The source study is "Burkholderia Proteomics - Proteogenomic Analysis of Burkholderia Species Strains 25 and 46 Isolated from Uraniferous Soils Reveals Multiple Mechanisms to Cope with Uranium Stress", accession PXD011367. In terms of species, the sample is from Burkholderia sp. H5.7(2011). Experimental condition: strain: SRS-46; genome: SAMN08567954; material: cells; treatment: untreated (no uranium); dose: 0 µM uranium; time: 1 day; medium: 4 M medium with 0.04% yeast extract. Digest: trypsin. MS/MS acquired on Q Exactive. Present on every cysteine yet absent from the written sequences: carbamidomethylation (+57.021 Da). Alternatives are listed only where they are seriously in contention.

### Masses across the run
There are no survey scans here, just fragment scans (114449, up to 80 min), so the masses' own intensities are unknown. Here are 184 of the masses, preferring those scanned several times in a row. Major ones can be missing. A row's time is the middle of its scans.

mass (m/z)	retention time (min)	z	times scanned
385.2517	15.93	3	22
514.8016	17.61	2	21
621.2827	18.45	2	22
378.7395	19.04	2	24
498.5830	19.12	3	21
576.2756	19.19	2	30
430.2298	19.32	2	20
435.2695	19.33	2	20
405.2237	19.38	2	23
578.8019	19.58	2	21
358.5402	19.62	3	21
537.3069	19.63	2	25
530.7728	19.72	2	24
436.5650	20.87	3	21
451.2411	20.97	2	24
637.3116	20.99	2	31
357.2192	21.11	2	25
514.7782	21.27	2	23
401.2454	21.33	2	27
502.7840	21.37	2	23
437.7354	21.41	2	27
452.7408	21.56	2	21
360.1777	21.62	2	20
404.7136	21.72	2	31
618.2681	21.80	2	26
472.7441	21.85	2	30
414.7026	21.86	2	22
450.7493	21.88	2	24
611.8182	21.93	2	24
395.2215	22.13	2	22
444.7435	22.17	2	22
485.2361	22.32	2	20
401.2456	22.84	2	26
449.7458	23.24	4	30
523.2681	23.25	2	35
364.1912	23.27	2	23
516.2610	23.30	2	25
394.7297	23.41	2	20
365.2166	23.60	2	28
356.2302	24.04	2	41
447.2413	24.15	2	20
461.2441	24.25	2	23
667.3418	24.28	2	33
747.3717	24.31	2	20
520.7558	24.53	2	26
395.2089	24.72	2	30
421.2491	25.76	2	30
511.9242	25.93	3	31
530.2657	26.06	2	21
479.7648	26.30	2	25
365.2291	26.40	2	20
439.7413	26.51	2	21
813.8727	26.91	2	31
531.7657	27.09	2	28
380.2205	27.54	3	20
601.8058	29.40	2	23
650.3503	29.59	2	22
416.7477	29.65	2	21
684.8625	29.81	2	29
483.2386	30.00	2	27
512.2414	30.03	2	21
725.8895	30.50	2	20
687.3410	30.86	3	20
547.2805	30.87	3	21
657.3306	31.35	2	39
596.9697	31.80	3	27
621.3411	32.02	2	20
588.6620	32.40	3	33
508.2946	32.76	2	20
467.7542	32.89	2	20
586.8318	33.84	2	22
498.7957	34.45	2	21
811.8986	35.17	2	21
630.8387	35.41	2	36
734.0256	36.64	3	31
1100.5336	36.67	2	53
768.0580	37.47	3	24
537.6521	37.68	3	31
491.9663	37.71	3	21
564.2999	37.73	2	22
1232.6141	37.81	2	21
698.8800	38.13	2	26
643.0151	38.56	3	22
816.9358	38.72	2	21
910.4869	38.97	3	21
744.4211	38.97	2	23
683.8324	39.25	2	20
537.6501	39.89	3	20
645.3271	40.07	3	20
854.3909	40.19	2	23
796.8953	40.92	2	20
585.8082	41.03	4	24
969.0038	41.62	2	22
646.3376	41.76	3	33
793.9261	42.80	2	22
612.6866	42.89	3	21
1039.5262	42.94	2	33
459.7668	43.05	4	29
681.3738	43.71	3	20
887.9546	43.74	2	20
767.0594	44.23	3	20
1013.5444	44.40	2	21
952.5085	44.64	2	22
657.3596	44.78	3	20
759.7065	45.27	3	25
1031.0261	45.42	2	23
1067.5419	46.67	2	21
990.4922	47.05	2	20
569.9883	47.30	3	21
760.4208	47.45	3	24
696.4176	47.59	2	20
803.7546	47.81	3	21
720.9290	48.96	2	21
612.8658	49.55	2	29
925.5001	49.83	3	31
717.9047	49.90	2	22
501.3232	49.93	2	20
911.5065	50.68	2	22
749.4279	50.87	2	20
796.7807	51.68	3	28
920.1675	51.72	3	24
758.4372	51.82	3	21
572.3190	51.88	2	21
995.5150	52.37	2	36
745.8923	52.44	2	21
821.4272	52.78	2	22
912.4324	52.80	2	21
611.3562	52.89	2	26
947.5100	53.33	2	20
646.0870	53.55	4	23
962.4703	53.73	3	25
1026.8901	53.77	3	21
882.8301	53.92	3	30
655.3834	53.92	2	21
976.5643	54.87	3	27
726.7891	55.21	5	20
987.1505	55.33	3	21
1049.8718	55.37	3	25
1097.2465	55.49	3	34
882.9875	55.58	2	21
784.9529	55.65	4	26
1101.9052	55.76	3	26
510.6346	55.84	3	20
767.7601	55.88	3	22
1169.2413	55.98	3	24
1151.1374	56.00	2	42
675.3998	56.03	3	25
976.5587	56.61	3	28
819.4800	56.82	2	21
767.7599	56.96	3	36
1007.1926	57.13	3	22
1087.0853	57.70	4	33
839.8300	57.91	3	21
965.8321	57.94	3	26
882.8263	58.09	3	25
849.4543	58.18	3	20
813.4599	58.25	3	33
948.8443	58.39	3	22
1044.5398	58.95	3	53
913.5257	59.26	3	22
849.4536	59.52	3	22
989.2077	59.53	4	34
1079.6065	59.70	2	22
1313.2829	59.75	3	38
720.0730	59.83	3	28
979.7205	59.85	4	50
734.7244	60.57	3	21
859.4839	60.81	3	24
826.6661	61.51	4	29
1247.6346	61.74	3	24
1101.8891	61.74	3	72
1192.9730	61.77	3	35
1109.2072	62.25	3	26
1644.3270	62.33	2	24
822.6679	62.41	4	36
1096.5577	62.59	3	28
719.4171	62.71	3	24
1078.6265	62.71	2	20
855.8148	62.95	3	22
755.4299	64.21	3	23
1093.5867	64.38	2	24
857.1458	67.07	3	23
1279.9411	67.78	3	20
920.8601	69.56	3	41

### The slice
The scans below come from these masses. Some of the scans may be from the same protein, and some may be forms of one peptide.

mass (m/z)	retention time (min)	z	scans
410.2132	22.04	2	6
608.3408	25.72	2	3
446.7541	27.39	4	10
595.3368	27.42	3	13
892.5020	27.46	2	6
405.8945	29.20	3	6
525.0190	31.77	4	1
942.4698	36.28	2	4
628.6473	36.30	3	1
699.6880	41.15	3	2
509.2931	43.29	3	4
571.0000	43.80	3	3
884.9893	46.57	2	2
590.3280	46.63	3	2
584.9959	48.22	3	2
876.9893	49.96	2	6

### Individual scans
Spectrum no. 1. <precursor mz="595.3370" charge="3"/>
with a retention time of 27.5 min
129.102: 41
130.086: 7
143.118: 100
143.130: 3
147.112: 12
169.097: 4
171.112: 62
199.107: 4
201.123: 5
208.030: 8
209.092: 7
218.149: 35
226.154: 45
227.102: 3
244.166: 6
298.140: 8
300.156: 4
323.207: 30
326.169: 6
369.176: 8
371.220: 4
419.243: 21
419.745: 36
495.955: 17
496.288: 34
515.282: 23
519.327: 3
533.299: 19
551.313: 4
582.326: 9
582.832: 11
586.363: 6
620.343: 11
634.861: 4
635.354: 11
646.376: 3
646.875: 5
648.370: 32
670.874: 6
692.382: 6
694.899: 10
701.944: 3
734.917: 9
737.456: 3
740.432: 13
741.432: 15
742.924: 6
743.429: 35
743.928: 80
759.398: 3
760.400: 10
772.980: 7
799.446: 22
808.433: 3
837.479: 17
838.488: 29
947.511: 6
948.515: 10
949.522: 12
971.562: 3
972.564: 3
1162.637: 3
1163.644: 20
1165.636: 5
Matched peaks:
y1	147.112
y2	218.149
y5	515.282
y7	740.432
y8	837.479
y8^2	419.243
y10^2	533.299
y11	1162.637
y14^2	742.924
b2	171.112
b3	300.156
b9	947.511
b12^2	635.354
y1-H2O	129.102
y1-NH3	130.086
y2-NH3	201.123
y9-H2O	948.515
a2	143.118
int. PAE	298.140
int. PPK	323.207
int. VEP	326.169
int. PAEA	369.176
int. PPKPV	519.327
int. PPKPVE	648.370
y9-H2O+i	949.522
Candidates:
1) AVEPPKPVEPPKPAEAK, 0.99
From: a variant or close relative of Translation initiation factor IF-2 (infB, A0A102JV47, Burkholderia ubonensis)

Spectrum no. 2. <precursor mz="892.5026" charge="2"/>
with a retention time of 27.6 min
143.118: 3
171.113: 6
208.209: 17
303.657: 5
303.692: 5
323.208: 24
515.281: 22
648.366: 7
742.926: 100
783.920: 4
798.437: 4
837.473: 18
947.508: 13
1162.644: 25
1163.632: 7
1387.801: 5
Same neutral mass as scan 1, at another charge and at about the same time. Recurring here: that scan's b2, b9, y5, y8, y11 and y14^2.
Matched peaks:
y5	515.281
y8	837.473
y11	1162.644
y13	1387.801
y14^2	742.926
b2	171.113
b9	947.508
b15^2	783.920
y15-H2O^2	798.437
a2	143.118
int. PPK	323.208
int. PPKPVE	648.366
Candidates:
1) AVEPPKPVEPPKPAEAK, 0.90
From: a variant or close relative of Translation initiation factor IF-2 (infB, A0A102JV47, Burkholderia ubonensis)

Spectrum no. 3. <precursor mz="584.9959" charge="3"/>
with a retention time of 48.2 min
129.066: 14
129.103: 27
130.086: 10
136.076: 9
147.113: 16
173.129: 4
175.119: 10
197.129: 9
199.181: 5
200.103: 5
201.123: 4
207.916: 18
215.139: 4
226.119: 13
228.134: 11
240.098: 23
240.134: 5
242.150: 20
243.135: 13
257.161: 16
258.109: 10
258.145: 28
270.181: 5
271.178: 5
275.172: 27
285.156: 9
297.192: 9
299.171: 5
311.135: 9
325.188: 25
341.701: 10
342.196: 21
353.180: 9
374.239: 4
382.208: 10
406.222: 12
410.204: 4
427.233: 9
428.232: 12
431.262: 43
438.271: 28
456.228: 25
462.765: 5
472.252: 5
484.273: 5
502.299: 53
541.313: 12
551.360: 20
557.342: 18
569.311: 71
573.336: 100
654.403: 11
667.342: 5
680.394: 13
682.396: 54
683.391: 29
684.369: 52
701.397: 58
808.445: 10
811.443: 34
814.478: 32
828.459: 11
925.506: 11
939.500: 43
Matched peaks:
y1	147.113
y2	275.172
y3	374.239
y4	431.262
y5	502.299
y6	573.336
y7	701.397
y8	814.478
y16^3	541.313
b5	456.228
b6	569.311
b7	682.396
b8	811.443
b9	939.500
y1-H2O	129.103
y1-NH3	130.086
y2-H2O	257.161
y2-NH3	258.145
y7-NH3	684.369
y9-NH3	925.506
a5	428.232
a7	654.403
int. AG	129.066
int. QA	200.103
int. LE-CO	215.139
int. PAG	226.119
int. VQ	228.134
int. EQ-H2O	240.098
int. QL	242.150
int. LE	243.135
int. EQ	258.109
int. GVL	270.181
int. GVQ	285.156
int. AAGV	299.171
int. PAGV	325.188
int. PAGVL	438.271
int. PAGVLL	551.360
Candidates:
1) MPAGVLLEQLQAAGVQK, 0.98
From: Translation initiation factor IF-2 (infB, A0A102JV47, Burkholderia ubonensis)

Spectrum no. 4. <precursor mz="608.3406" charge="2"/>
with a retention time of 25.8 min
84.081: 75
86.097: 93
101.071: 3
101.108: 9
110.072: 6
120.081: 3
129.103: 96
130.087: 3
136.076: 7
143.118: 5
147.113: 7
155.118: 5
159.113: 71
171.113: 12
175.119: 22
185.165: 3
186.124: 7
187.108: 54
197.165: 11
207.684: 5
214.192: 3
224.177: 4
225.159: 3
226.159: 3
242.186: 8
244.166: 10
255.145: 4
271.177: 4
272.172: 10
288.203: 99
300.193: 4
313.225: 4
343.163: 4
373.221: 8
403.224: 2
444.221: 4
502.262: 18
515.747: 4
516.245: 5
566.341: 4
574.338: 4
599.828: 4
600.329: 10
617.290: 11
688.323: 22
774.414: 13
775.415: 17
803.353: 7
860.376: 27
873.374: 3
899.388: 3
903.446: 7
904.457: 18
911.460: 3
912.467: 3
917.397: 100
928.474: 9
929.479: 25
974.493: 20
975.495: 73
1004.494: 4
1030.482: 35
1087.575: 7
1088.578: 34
Matched peaks:
y1	175.119
y2	288.203
y7	774.414
y8	903.446
y9	974.493
y10	1087.575
b2	242.186
b3	313.225
b9	928.474
y2-NH3	271.177
b2-H2O	224.177
b2-NH3	225.159
a1	101.108
a2	214.192
p-NH3^2	599.828
K-NH3 immonium	84.081
L/I immonium	86.097
Candidates:
1) KLAESNGIDIR, 0.99
From: a variant or close relative of Translation initiation factor IF-2 (infB, A0A102JV47, Burkholderia ubonensis)

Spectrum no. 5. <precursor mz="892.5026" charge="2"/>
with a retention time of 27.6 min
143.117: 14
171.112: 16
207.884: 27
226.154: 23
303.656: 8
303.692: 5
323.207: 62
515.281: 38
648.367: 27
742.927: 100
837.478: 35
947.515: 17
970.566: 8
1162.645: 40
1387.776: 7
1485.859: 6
The same precursor as scan 2 and at about the same time. Shared peaks include scan 2's b2, b9, y5, y8, y11, y13 and y14^2.
Matched peaks:
y5	515.281
y8	837.478
y11	1162.645
y13	1387.776
y14^2	742.927
b2	171.112
b9	947.515
a2	143.117
int. PK	226.154
int. PPK	323.207
int. PPKPVE	648.367
Candidates:
1) AVEPPKPVEPPKPAEAK, 0.90
From: a variant or close relative of Translation initiation factor IF-2 (infB, A0A102JV47, Burkholderia ubonensis)

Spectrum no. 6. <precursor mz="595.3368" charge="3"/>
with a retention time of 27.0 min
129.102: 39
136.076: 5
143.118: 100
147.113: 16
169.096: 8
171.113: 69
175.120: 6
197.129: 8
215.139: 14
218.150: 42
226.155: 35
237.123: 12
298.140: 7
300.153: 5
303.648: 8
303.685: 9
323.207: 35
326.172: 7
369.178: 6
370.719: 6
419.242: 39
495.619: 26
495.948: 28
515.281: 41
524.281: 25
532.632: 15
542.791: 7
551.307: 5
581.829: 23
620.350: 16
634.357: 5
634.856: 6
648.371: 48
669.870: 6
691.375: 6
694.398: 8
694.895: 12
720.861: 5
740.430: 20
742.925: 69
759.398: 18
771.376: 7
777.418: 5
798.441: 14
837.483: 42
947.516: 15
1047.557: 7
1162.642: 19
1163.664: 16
Same precursor as scan 1. Shared peaks include scan 1's y1, y2, y5, y7, y8, y8^2, y11 and y14^2.
Matched peaks:
y1	147.113
y2	218.150
y5	515.281
y7	740.430
y7^2	370.719
y8	837.483
y8^2	419.242
y11	1162.642
y11^2	581.829
y13^2	694.398
y14^2	742.925
y14^3	495.619
b2	171.113
b3	300.153
b9	947.516
y1-H2O	129.102
y15-H2O^2	798.441
a2	143.118
int. PA	169.096
int. PV	197.129
int. PK	226.155
int. PAE	298.140
int. PPK	323.207
int. VEP	326.172
int. PAEA	369.178
int. PPKPVE	648.371
y13^2+i	694.895
Candidates:
1) AVEPPKPVEPPKPAEAK, 0.99
From: a variant or close relative of Translation initiation factor IF-2 (infB, A0A102JV47, Burkholderia ubonensis)

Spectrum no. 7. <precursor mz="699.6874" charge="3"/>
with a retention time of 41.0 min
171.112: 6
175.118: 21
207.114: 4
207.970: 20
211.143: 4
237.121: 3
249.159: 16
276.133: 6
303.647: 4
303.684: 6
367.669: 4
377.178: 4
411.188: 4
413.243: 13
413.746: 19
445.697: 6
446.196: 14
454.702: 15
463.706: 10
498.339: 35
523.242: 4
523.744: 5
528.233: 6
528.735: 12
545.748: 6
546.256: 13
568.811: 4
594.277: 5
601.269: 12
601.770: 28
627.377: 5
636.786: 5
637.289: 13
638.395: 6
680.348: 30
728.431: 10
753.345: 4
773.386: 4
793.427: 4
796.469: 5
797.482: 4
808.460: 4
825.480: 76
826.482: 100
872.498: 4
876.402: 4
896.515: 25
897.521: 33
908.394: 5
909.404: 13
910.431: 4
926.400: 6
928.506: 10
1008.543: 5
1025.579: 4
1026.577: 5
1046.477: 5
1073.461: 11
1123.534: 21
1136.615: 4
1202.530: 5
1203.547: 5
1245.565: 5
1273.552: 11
Matched peaks: no ion series assigned
Candidates: no peptide assigned

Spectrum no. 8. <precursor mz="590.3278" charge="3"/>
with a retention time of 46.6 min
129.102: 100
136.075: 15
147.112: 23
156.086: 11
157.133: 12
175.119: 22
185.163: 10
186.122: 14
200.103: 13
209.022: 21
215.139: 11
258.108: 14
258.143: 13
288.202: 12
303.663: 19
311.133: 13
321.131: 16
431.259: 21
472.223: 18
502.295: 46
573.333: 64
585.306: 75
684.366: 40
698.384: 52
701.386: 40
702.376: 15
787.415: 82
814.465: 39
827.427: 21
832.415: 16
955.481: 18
Against scan 3, this peptide measures about 16.00 Da heavier. Shared peaks include that scan's y1, y4, y5, y6, y7 and y8. Moved by the same mass: that scan's b5 to 472.223, b6 to 585.306, b7 to 698.384, b8 to 827.427, b9 to 955.481.
Matched peaks:
y1	147.112
y4	431.259
y5	502.295
y6	573.333
y7	701.386
y8	814.465
b5	472.223
b6	585.306
b7	698.384
b8	827.427
b9	955.481
y1-H2O	129.102
y2-NH3	258.143
y7-NH3	684.366
int. QA	200.103
int. EQ	258.108
Candidates:
1) M[+15.9949]PAGVLLEQLQAAGVQK, 0.99
From: Translation initiation factor IF-2 (infB, A0A102JV47, Burkholderia ubonensis)

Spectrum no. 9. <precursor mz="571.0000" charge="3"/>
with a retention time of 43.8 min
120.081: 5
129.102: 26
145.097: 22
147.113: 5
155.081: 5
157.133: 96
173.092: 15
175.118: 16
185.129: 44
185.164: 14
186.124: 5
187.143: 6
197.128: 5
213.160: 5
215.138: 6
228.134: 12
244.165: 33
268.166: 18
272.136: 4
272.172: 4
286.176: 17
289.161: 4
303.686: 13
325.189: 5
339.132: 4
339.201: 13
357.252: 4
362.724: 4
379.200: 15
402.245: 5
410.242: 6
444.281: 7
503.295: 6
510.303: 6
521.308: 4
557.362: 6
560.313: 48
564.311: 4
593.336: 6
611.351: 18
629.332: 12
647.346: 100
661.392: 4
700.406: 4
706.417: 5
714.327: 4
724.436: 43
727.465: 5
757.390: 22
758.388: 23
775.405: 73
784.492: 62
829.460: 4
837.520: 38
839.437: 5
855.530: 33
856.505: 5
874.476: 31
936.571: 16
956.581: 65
Matched peaks:
y1	175.118
y2	289.161
y3	402.245
y4	503.295
y5	560.313
y6	647.346
y7	775.405
y8	874.476
b2	186.124
b6	510.303
b7	611.351
b8	724.436
b8^2	362.724
b9	837.520
y2-NH3	272.136
y6-H2O	629.332
y7-H2O	757.390
y7-H2O^2	379.200
b7-H2O	593.336
b8-H2O	706.417
int. AT-CO	145.097
int. GP	155.081
int. AT	173.092
int. LV-CO	185.164
int. TI-CO	187.143
int. PV	197.128
int. LV	213.160
int. TI	215.138
int. VQ	228.134
int. PVA	268.166
int. GPVA	325.189
Candidates:
1) GKGPVATILVQSGTLNR, 0.99
From: a variant or close relative of Translation initiation factor IF-2 (infB, A0A102JV47, Burkholderia ubonensis)
Another precursor seems to contribute: AITAGGLLSLPK/2 at m/z 570.85, with y1 147.113, b2 185.129, y2 244.165, b3 286.176, y3 357.252, y4 444.281, y5 557.362, y8 784.492, y9 855.530, y10 956.581

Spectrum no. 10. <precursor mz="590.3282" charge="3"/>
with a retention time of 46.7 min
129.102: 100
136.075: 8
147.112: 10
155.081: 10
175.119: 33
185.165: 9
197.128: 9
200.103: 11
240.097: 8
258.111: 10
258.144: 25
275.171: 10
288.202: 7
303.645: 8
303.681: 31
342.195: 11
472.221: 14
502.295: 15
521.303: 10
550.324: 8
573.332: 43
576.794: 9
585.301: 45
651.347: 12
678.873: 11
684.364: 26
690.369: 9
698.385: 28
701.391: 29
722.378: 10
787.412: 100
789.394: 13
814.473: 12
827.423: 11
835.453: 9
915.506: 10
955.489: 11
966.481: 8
Same precursor as scan 8 and at about the same time. The peaks in common include that scan's b7, b8, b9, y1, y5, y6, y7 and y8.
Matched peaks:
y1	147.112
y2	275.171
y5	502.295
y6	573.332
y7	701.391
y8	814.473
b5	472.221
b6	585.301
b7	698.385
b8	827.423
b9	955.489
y1-H2O	129.102
y2-NH3	258.144
y7-NH3	684.364
b6-CH4SO	521.303
int. AAG	200.103
Candidates:
1) M[+15.9949]PAGVLLEQLQAAGVQK, 0.99
From: Translation initiation factor IF-2 (infB, A0A102JV47, Burkholderia ubonensis)

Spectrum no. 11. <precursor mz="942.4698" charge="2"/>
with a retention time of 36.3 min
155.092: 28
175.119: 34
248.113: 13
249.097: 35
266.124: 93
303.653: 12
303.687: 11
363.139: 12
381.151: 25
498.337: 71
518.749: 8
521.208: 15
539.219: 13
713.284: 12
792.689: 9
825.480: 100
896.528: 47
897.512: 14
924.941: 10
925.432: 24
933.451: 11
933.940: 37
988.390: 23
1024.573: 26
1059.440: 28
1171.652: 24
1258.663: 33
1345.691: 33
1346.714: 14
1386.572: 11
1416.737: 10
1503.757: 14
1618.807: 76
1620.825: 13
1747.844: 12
Matched peaks:
y4	498.337
y7	825.480
y8	896.528
y9	1024.573
y10	1171.652
y11	1258.663
y12	1345.691
y13	1416.737
y14	1503.757
y15	1618.807
b2	266.124
b3	381.151
b5	539.219
b7	713.284
b10	1059.440
b13	1386.572
b2-H2O	248.113
b2-NH3	249.097
b3-H2O	363.139
b5-H2O	521.208
p-H2O^2	933.451
p-NH3^2	933.940
Candidates:
1) HQDSASSFQAPTEPIVR[+14.0157], 0.25
2) HQDSASSFQAPTE[+14.0157]PIVR, 0.10
From: a variant or close relative of Translation initiation factor IF-2 (infB, A0A102JV47, Burkholderia ubonensis), if the peptide is right

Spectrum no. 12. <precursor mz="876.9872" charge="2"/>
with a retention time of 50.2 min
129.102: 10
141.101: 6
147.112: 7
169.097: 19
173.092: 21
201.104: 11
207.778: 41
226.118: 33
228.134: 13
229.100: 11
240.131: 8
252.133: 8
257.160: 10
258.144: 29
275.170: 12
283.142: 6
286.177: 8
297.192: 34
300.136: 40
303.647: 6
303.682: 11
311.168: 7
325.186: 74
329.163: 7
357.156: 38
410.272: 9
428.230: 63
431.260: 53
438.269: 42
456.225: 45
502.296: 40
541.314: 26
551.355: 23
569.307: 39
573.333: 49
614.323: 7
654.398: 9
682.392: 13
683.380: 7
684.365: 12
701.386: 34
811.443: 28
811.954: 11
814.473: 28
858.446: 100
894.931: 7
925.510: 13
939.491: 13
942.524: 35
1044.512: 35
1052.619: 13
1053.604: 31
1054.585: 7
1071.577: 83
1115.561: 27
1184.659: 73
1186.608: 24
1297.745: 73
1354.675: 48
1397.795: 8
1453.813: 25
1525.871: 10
Same neutral mass as scan 3, at another charge, but 2 min later. The peaks in common include that scan's b9, y1, y2, y4, y5, y6, y7 and y8.
Matched peaks:
y1	147.112
y2	275.170
y4	431.260
y5	502.296
y6	573.333
y7	701.386
y8	814.473
y9	942.524
y10	1071.577
y11	1184.659
y12	1297.745
y14	1453.813
b2	229.100
b3	300.136
b4	357.156
b5	456.225
b6	569.307
b7	682.392
b8	811.443
b9	939.491
y1-H2O	129.102
y2-H2O	257.160
y2-NH3	258.144
y7-NH3	684.365
y9-NH3	925.510
a2	201.104
a4	329.163
a5	428.230
a6	541.314
a7	654.398
int. PA-CO	141.101
int. PA	169.097
int. PAG	226.118
int. VQ	228.134
int. PAGV	325.186
int. PAGVL	438.269
int. PAGVLL	551.355
Candidates:
1) MPAGVLLEQLQAAGVQK, 0.99
From: Translation initiation factor IF-2 (infB, A0A102JV47, Burkholderia ubonensis)
Another precursor seems to contribute: TALNPAAAWPFPTGSRP/2 at m/z 877.45, with b2 173.092, b3 286.177, y6 614.323, y8 858.446, y10 1115.561, y13 1354.675

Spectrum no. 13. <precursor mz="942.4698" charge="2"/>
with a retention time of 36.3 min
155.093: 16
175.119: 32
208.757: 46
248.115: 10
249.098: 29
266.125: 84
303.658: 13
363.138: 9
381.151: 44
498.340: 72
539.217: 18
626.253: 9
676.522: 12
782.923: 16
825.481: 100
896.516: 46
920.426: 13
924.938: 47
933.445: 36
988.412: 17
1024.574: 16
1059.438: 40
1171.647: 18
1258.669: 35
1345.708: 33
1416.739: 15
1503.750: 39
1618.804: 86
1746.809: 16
Matched peaks:
y1	175.119
y7	825.481
y8	896.516
y9	1024.574
y10	1171.647
y11	1258.669
y12	1345.708
y13	1416.739
y15	1618.804
b2	266.125
b3	381.151
b5	539.217
b6	626.253
b9	988.412
b10	1059.438
b2-H2O	248.115
b2-NH3	249.098
b3-H2O	363.138
p-H2O^2	933.445
Candidates:
1) HQDSASSFQAPTE[+14.0157]PIVR, 0.45
2) HQDSASSFQAPTEPIVR[+14.0157], 0.15
From: a variant or close relative of Translation initiation factor IF-2 (infB, A0A102JV47, Burkholderia ubonensis), if the peptide is right

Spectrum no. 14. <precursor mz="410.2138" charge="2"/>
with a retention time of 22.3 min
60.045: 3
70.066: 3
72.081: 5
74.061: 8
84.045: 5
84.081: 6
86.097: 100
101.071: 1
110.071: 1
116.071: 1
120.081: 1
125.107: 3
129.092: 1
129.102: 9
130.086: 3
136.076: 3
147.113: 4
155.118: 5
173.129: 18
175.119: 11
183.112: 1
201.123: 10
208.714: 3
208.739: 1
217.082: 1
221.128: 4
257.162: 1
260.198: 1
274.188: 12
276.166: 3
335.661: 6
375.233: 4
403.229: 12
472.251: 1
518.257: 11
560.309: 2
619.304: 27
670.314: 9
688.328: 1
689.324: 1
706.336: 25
Matched peaks:
y1	175.119
y2	274.188
y3	403.229
y4	518.257
y5	619.304
y6	706.336
b2	201.123
y2-NH3	257.162
y6-H2O	688.328
b2-H2O	183.112
a2	173.129
int. TD	217.082
S immonium	60.045
V immonium	72.081
T immonium	74.061
E-H2O immonium	84.045
L/I immonium	86.097
Candidates:
1) LSTDEVR, 0.99
From: a variant or close relative of Translation initiation factor IF-2 (infB, A0A102JV47, Burkholderia ubonensis)

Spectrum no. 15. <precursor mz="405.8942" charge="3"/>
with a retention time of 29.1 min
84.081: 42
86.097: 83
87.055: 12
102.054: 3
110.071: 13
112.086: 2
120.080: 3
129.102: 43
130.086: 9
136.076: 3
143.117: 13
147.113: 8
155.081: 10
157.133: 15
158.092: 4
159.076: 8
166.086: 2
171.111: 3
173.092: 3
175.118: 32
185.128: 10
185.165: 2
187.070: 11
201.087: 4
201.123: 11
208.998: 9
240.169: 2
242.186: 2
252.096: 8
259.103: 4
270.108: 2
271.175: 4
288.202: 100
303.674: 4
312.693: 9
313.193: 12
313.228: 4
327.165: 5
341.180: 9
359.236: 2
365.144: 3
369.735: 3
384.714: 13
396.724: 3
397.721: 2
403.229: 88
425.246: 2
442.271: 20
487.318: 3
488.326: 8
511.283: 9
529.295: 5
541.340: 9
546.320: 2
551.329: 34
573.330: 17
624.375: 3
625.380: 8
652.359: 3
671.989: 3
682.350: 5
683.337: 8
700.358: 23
Same neutral mass as scan 4, in a different charge state, but 3 min later. Shared peaks include that scan's b2, b3, y1 and y2.
Matched peaks:
y1	175.118
y2	288.202
y3	403.229
y5	573.330
b2	242.186
b3	313.228
b4	442.271
b5	529.295
b7	700.358
y1-NH3	158.092
y2-NH3	271.175
b4-NH3	425.246
b5-H2O	511.283
b7-H2O	682.350
b7-NH3	683.337
int. GI-CO	143.117
int. LA-CO	157.133
int. GI	171.111
int. AE-CO	173.092
int. LA	185.128
int. AE	201.087
int. SNG	259.103
K-NH3 immonium	84.081
L/I immonium	86.097
N immonium	87.055
E immonium	102.054
R-NH3 immonium	112.086
Candidates:
1) KLAESNGIDIR, 0.99
From: a variant or close relative of Translation initiation factor IF-2 (infB, A0A102JV47, Burkholderia ubonensis)

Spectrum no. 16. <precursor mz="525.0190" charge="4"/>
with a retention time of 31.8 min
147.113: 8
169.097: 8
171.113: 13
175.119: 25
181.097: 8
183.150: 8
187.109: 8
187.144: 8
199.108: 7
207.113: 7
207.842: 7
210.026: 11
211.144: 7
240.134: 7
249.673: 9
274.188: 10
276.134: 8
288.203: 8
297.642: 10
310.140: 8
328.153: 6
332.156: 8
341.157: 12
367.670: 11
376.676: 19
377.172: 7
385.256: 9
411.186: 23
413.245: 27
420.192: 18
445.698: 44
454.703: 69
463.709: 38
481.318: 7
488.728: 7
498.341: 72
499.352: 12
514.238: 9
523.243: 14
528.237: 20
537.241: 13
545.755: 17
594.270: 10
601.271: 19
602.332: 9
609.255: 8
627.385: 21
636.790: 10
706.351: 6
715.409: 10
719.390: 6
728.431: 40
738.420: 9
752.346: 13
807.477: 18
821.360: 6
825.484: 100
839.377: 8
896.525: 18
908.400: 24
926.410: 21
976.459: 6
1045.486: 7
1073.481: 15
Matched peaks:
y2	288.203
y4	498.341
y4^2	249.673
y5	627.385
y6	728.431
y7	825.484
y7^2	413.245
y8	896.525
b5	594.270
b5^2	297.642
b6^2	341.157
b7	752.346
b7^2	376.676
b8	839.377
b8^2	420.192
b9	926.410
b9^2	463.709
b10	1073.481
b10^2	537.241
b11^2	601.271
b12^2	636.790
y4-NH3	481.318
y7-H2O	807.477
b7-H2O^2	367.670
b8-H2O	821.360
b8-H2O^2	411.186
b9-H2O	908.400
b9-H2O^2	454.703
b10-H2O^2	528.237
a10	1045.486
int. AP	169.097
int. PT-CO	171.113
int. PT-H2O	181.097
int. PI-CO	183.150
int. PT	199.108
int. PI	211.144
int. FQ	276.134
int. PTE-H2O	310.140
int. PTE	328.153
Candidates:
1) GRHQDSASSFQAPTEPIVR[+14.0157], 0.40
From: a variant or close relative of Translation initiation factor IF-2 (infB, A0A102JV47, Burkholderia ubonensis), if the peptide is right

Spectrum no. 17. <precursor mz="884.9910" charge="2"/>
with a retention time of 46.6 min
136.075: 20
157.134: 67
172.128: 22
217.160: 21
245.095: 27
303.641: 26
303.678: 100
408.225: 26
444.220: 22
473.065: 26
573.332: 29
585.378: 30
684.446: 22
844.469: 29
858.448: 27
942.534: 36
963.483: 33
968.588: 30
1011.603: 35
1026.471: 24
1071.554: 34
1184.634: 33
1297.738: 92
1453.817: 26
Against scan 12, the neutral mass is about 16.01 Da heavier. Shared peaks include scan 12's y6, y9, y12 and y14.
Matched peaks:
y6	573.332
y9	942.534
y12	1297.738
y14	1453.817
b2	245.095
b5-CH4SO	408.225
Candidates:
1) M[+15.9949]PAGVLLEQLQAAGVQK, 0.90
From: Translation initiation factor IF-2 (infB, A0A102JV47, Burkholderia ubonensis)

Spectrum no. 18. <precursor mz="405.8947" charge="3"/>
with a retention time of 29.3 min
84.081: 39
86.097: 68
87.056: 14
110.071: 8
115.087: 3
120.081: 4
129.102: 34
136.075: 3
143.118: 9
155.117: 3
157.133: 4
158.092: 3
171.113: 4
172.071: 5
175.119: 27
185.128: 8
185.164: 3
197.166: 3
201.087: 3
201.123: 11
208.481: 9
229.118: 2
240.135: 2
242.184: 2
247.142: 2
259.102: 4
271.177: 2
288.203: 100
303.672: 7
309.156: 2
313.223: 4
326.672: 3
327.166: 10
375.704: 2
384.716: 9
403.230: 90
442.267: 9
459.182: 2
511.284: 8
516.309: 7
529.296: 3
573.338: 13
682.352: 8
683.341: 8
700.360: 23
Same precursor as scan 15 and at about the same time. The peaks in common include that scan's b3, b4, b5, b7, y1, y2, y3 and y5.
Matched peaks:
y1	175.119
y2	288.203
y3	403.230
y4	516.309
y5	573.338
b2	242.184
b3	313.223
b4	442.267
b5	529.296
b7	700.360
y1-NH3	158.092
y2-NH3	271.177
b5-H2O	511.284
b7-H2O	682.352
b7-NH3	683.341
int. GI-CO	143.118
int. LA-CO	157.133
int. GI	171.113
int. NG	172.071
int. LA	185.128
int. AE	201.087
int. ID-CO	201.123
int. ID	229.118
int. SNG	259.102
K-NH3 immonium	84.081
L/I immonium	86.097
N immonium	87.056
Candidates:
1) KLAESNGIDIR, 0.99
From: a variant or close relative of Translation initiation factor IF-2 (infB, A0A102JV47, Burkholderia ubonensis)

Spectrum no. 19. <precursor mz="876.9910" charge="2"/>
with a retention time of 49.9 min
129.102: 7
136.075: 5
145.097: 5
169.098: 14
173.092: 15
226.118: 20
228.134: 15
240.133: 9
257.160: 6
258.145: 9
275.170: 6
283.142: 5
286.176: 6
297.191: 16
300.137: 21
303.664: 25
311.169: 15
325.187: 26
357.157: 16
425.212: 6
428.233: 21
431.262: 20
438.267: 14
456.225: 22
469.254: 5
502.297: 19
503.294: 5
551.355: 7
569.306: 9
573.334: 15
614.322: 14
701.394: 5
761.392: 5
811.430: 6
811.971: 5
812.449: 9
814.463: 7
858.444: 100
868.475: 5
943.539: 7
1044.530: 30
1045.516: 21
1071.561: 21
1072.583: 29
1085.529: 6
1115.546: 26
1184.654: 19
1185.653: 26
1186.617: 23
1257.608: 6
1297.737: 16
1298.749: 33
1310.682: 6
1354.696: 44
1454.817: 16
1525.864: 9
The same neutral mass as scan 3, at another charge, but 2 min later. Recurring here: that scan's b6, b8, y2, y4, y5, y6, y7 and y8.
Matched peaks:
y2	275.170
y4	431.262
y5	502.297
y6	573.334
y7	701.394
y8	814.463
y10	1071.561
y11	1184.654
y12	1297.737
b3	300.137
b4	357.157
b5	456.225
b6	569.306
b8	811.430
y1-H2O	129.102
y2-H2O	257.160
y2-NH3	258.145
a5	428.233
p-NH3^2	868.475
int. PAG	226.118
int. AGV	228.134
int. PAGV	325.187
int. PAGVL	438.267
int. PAGVLL	551.355
y11+i	1185.653
Candidates:
1) MPAGVLLEQLQAAGVQK, 0.99
From: Translation initiation factor IF-2 (infB, A0A102JV47, Burkholderia ubonensis)
Another precursor seems to contribute: TALNPAAAWPFPTGSRP/2 at m/z 877.45, with b2 173.092, b3 286.176, y6 614.322, y7 761.392, y8 858.444

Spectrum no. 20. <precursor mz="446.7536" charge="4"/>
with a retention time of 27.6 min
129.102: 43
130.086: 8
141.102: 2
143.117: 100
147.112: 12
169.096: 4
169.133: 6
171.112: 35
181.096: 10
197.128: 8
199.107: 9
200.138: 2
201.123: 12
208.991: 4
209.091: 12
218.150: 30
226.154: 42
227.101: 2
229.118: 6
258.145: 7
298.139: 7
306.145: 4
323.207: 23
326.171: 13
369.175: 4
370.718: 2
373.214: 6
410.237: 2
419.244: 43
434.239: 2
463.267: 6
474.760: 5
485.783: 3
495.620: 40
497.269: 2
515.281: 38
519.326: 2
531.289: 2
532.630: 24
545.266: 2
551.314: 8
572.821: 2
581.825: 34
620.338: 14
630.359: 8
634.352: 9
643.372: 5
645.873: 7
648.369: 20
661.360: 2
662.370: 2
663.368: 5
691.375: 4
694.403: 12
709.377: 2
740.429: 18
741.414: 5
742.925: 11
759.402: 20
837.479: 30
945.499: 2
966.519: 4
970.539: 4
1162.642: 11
The same neutral mass as scan 6, in a different charge state. The peaks in common include scan 6's y7^2, y8, y8^2, y11, y11^2, y13^2, y14^2 and y14^3.
Matched peaks:
y1	147.112
y2	218.150
y5	515.281
y5^2	258.145
y6	643.372
y7	740.429
y7^2	370.718
y8	837.479
y8^2	419.244
y9	966.519
y11	1162.642
y11^2	581.825
y12^2	645.873
y13^2	694.403
y13^3	463.267
y14^2	742.925
y14^3	495.620
b2	171.112
y1-H2O	129.102
y1-NH3	130.086
y2-H2O	200.138
y2-NH3	201.123
y5-H2O	497.269
y8-H2O^2	410.237
y9-H2O^2	474.760
y11-H2O^2	572.821
a2	143.117
int. PA-CO	141.102
int. PA	169.096
int. PV-CO	169.133
int. PV	197.128
int. EP-CO	199.107
int. EP-H2O	209.091
int. PK	226.154
int. EP	227.101
int. VE	229.118
int. PAE	298.139
int. PPK	323.207
int. VEP	326.171
int. PAEA	369.175
int. PPKPV	519.326
int. PKPVE	551.314
int. PPKPAE	620.338
int. PPKPVE	648.369
Candidates:
1) AVEPPKPVEPPKPAEAK, 0.99
From: a variant or close relative of Translation initiation factor IF-2 (infB, A0A102JV47, Burkholderia ubonensis)

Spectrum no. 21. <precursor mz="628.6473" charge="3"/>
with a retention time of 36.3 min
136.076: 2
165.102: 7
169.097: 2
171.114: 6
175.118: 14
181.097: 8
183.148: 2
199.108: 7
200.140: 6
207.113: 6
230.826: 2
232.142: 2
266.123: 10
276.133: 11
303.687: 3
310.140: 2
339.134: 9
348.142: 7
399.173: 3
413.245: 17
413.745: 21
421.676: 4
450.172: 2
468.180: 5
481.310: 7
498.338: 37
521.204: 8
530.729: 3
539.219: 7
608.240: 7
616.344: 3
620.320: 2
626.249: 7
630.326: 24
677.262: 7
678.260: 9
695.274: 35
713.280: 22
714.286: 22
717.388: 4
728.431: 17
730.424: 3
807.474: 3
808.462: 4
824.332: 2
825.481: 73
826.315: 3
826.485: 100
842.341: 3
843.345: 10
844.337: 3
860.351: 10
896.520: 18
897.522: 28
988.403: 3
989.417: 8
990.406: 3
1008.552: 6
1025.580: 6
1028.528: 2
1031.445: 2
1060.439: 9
Matched peaks:
y4	498.338
y6	728.431
y7	825.481
y7^2	413.245
y8	896.520
b2	266.123
b4	468.180
b5	539.219
b6	626.249
b7	713.280
b8	860.351
b9	988.403
y4-NH3	481.310
y7-H2O	807.474
y7-NH3	808.462
b4-H2O	450.172
b5-H2O	521.204
b6-H2O	608.240
b7-H2O	695.274
b7-H2O^2	348.142
b8-H2O	842.341
b8-H2O^2	421.676
int. AP	169.097
int. PT-CO	171.114
int. PT-H2O	181.097
int. PT	199.108
int. FQ	276.133
Candidates:
1) HQDSASSFQAPTEPIVR[+14.0157], 0.25
From: a variant or close relative of Translation initiation factor IF-2 (infB, A0A102JV47, Burkholderia ubonensis), if the peptide is right

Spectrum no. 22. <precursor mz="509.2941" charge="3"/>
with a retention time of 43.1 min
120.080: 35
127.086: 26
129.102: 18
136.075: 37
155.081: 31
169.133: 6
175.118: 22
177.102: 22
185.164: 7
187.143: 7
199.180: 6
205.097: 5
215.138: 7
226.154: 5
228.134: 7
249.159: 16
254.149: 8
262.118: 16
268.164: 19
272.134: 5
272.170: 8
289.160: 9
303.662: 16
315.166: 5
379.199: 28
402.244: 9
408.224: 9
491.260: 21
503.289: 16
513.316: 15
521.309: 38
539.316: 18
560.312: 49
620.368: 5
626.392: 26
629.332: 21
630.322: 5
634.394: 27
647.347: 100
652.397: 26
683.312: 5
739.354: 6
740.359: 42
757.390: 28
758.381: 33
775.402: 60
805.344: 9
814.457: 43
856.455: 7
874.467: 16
Against scan 9, this peptide measures about 185.12 Da lighter. Recurring here: that scan's y1, y2, y3, y4, y5, y6, y7 and y8. Shifted by that mass: scan 9's b8 to 539.316 (b6 here), b9 to 652.397 (b7 here).
Matched peaks:
y1	175.118
y2	289.160
y3	402.244
y4	503.289
y5	560.312
y6	647.347
y7	775.402
y8	874.467
b2	155.081
b3	254.149
b6	539.316
b7	652.397
y2-NH3	272.134
y6-H2O	629.332
y6-NH3	630.322
y7-H2O	757.390
y7-NH3	758.381
y7-H2O^2	379.199
y8-H2O	856.455
b5-H2O	408.224
b6-H2O	521.309
b7-H2O	634.394
a2	127.086
a3	226.154
int. TI-CO	187.143
int. TI	215.138
int. VQ	228.134
int. PVA	268.164
int. VQS	315.166
Candidates:
1) GPVATILVQSGTLNR, 0.99
From: a variant or close relative of Translation initiation factor IF-2 (infB, A0A102JV47, Burkholderia ubonensis)

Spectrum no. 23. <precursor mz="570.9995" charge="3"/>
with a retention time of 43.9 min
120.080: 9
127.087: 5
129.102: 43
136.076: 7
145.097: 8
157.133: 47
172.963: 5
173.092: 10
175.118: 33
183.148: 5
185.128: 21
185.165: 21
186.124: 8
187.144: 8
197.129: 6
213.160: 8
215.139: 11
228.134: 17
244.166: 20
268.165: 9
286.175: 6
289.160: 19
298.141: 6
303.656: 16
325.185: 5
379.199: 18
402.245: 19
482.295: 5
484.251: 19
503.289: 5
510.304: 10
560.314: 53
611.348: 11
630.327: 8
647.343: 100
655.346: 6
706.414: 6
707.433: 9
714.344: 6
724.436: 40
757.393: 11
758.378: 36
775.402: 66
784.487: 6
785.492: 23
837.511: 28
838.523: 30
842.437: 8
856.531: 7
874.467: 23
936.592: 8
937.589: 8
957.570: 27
Same precursor as scan 9 and at about the same time. Shared peaks include that scan's y1, y2, y3, y4, y5, y6, y7 and y8.
Matched peaks:
y1	175.118
y2	289.160
y3	402.245
y4	503.289
y5	560.314
y6	647.343
y7	775.402
y8	874.467
b2	186.124
b6	510.304
b7	611.348
b8	724.436
b9	837.511
b10	936.592
y6-NH3	630.327
y7-H2O	757.393
y7-NH3	758.378
y7-H2O^2	379.199
b8-H2O	706.414
int. AT-CO	145.097
int. AT	173.092
int. LV-CO	185.165
int. TI-CO	187.144
int. PV	197.129
int. LV	213.160
int. TI	215.139
int. VQ	228.134
int. PVA	268.165
int. ATI	286.175
int. GPVA	325.185
int. PVATI	482.295
b10+i	937.589
Candidates:
1) GKGPVATILVQSGTLNR, 0.99
From: a variant or close relative of Translation initiation factor IF-2 (infB, A0A102JV47, Burkholderia ubonensis)

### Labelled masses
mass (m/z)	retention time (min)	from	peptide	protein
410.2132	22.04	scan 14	LSTDEVR	a variant or close relative of infB
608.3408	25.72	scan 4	KLAESNGIDIR	a variant or close relative of infB
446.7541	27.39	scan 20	AVEPPKPVEPPKPAEAK	a variant or close relative of infB
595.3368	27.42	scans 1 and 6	AVEPPKPVEPPKPAEAK	a variant or close relative of infB
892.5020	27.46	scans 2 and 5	AVEPPKPVEPPKPAEAK	a variant or close relative of infB
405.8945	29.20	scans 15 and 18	KLAESNGIDIR	a variant or close relative of infB
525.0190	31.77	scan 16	GRHQDSASSFQAPTEPIVR[+14.0157] (only a guess)	a variant or close relative of infB, if the peptide is right
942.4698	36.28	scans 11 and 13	HQDSASSFQAPTE[+14.0157]PIVR (only a guess)	a variant or close relative of infB, if the peptide is right
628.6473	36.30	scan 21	HQDSASSFQAPTEPIVR[+14.0157] (only a guess)	a variant or close relative of infB, if the peptide is right
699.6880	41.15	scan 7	no label	-
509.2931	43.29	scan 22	GPVATILVQSGTLNR	a variant or close relative of infB
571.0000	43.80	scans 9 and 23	GKGPVATILVQSGTLNR	a variant or close relative of infB
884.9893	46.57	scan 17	M[+15.9949]PAGVLLEQLQAAGVQK	infB
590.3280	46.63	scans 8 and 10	M[+15.9949]PAGVLLEQLQAAGVQK	infB
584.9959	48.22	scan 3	MPAGVLLEQLQAAGVQK	infB
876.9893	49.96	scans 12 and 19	MPAGVLLEQLQAAGVQK	infB

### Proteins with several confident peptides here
- Scans 1, 2, 3, 4, 5, 6, 8, 9, 10, 12, 14, 15, 17, 18, 19, 20, 22 and 23: 6 peptides of Translation initiation factor IF-2 (infB, A0A102JV47, Burkholderia ubonensis) or of its close relatives. Scans 11, 13, 16 and 21 may belong here too.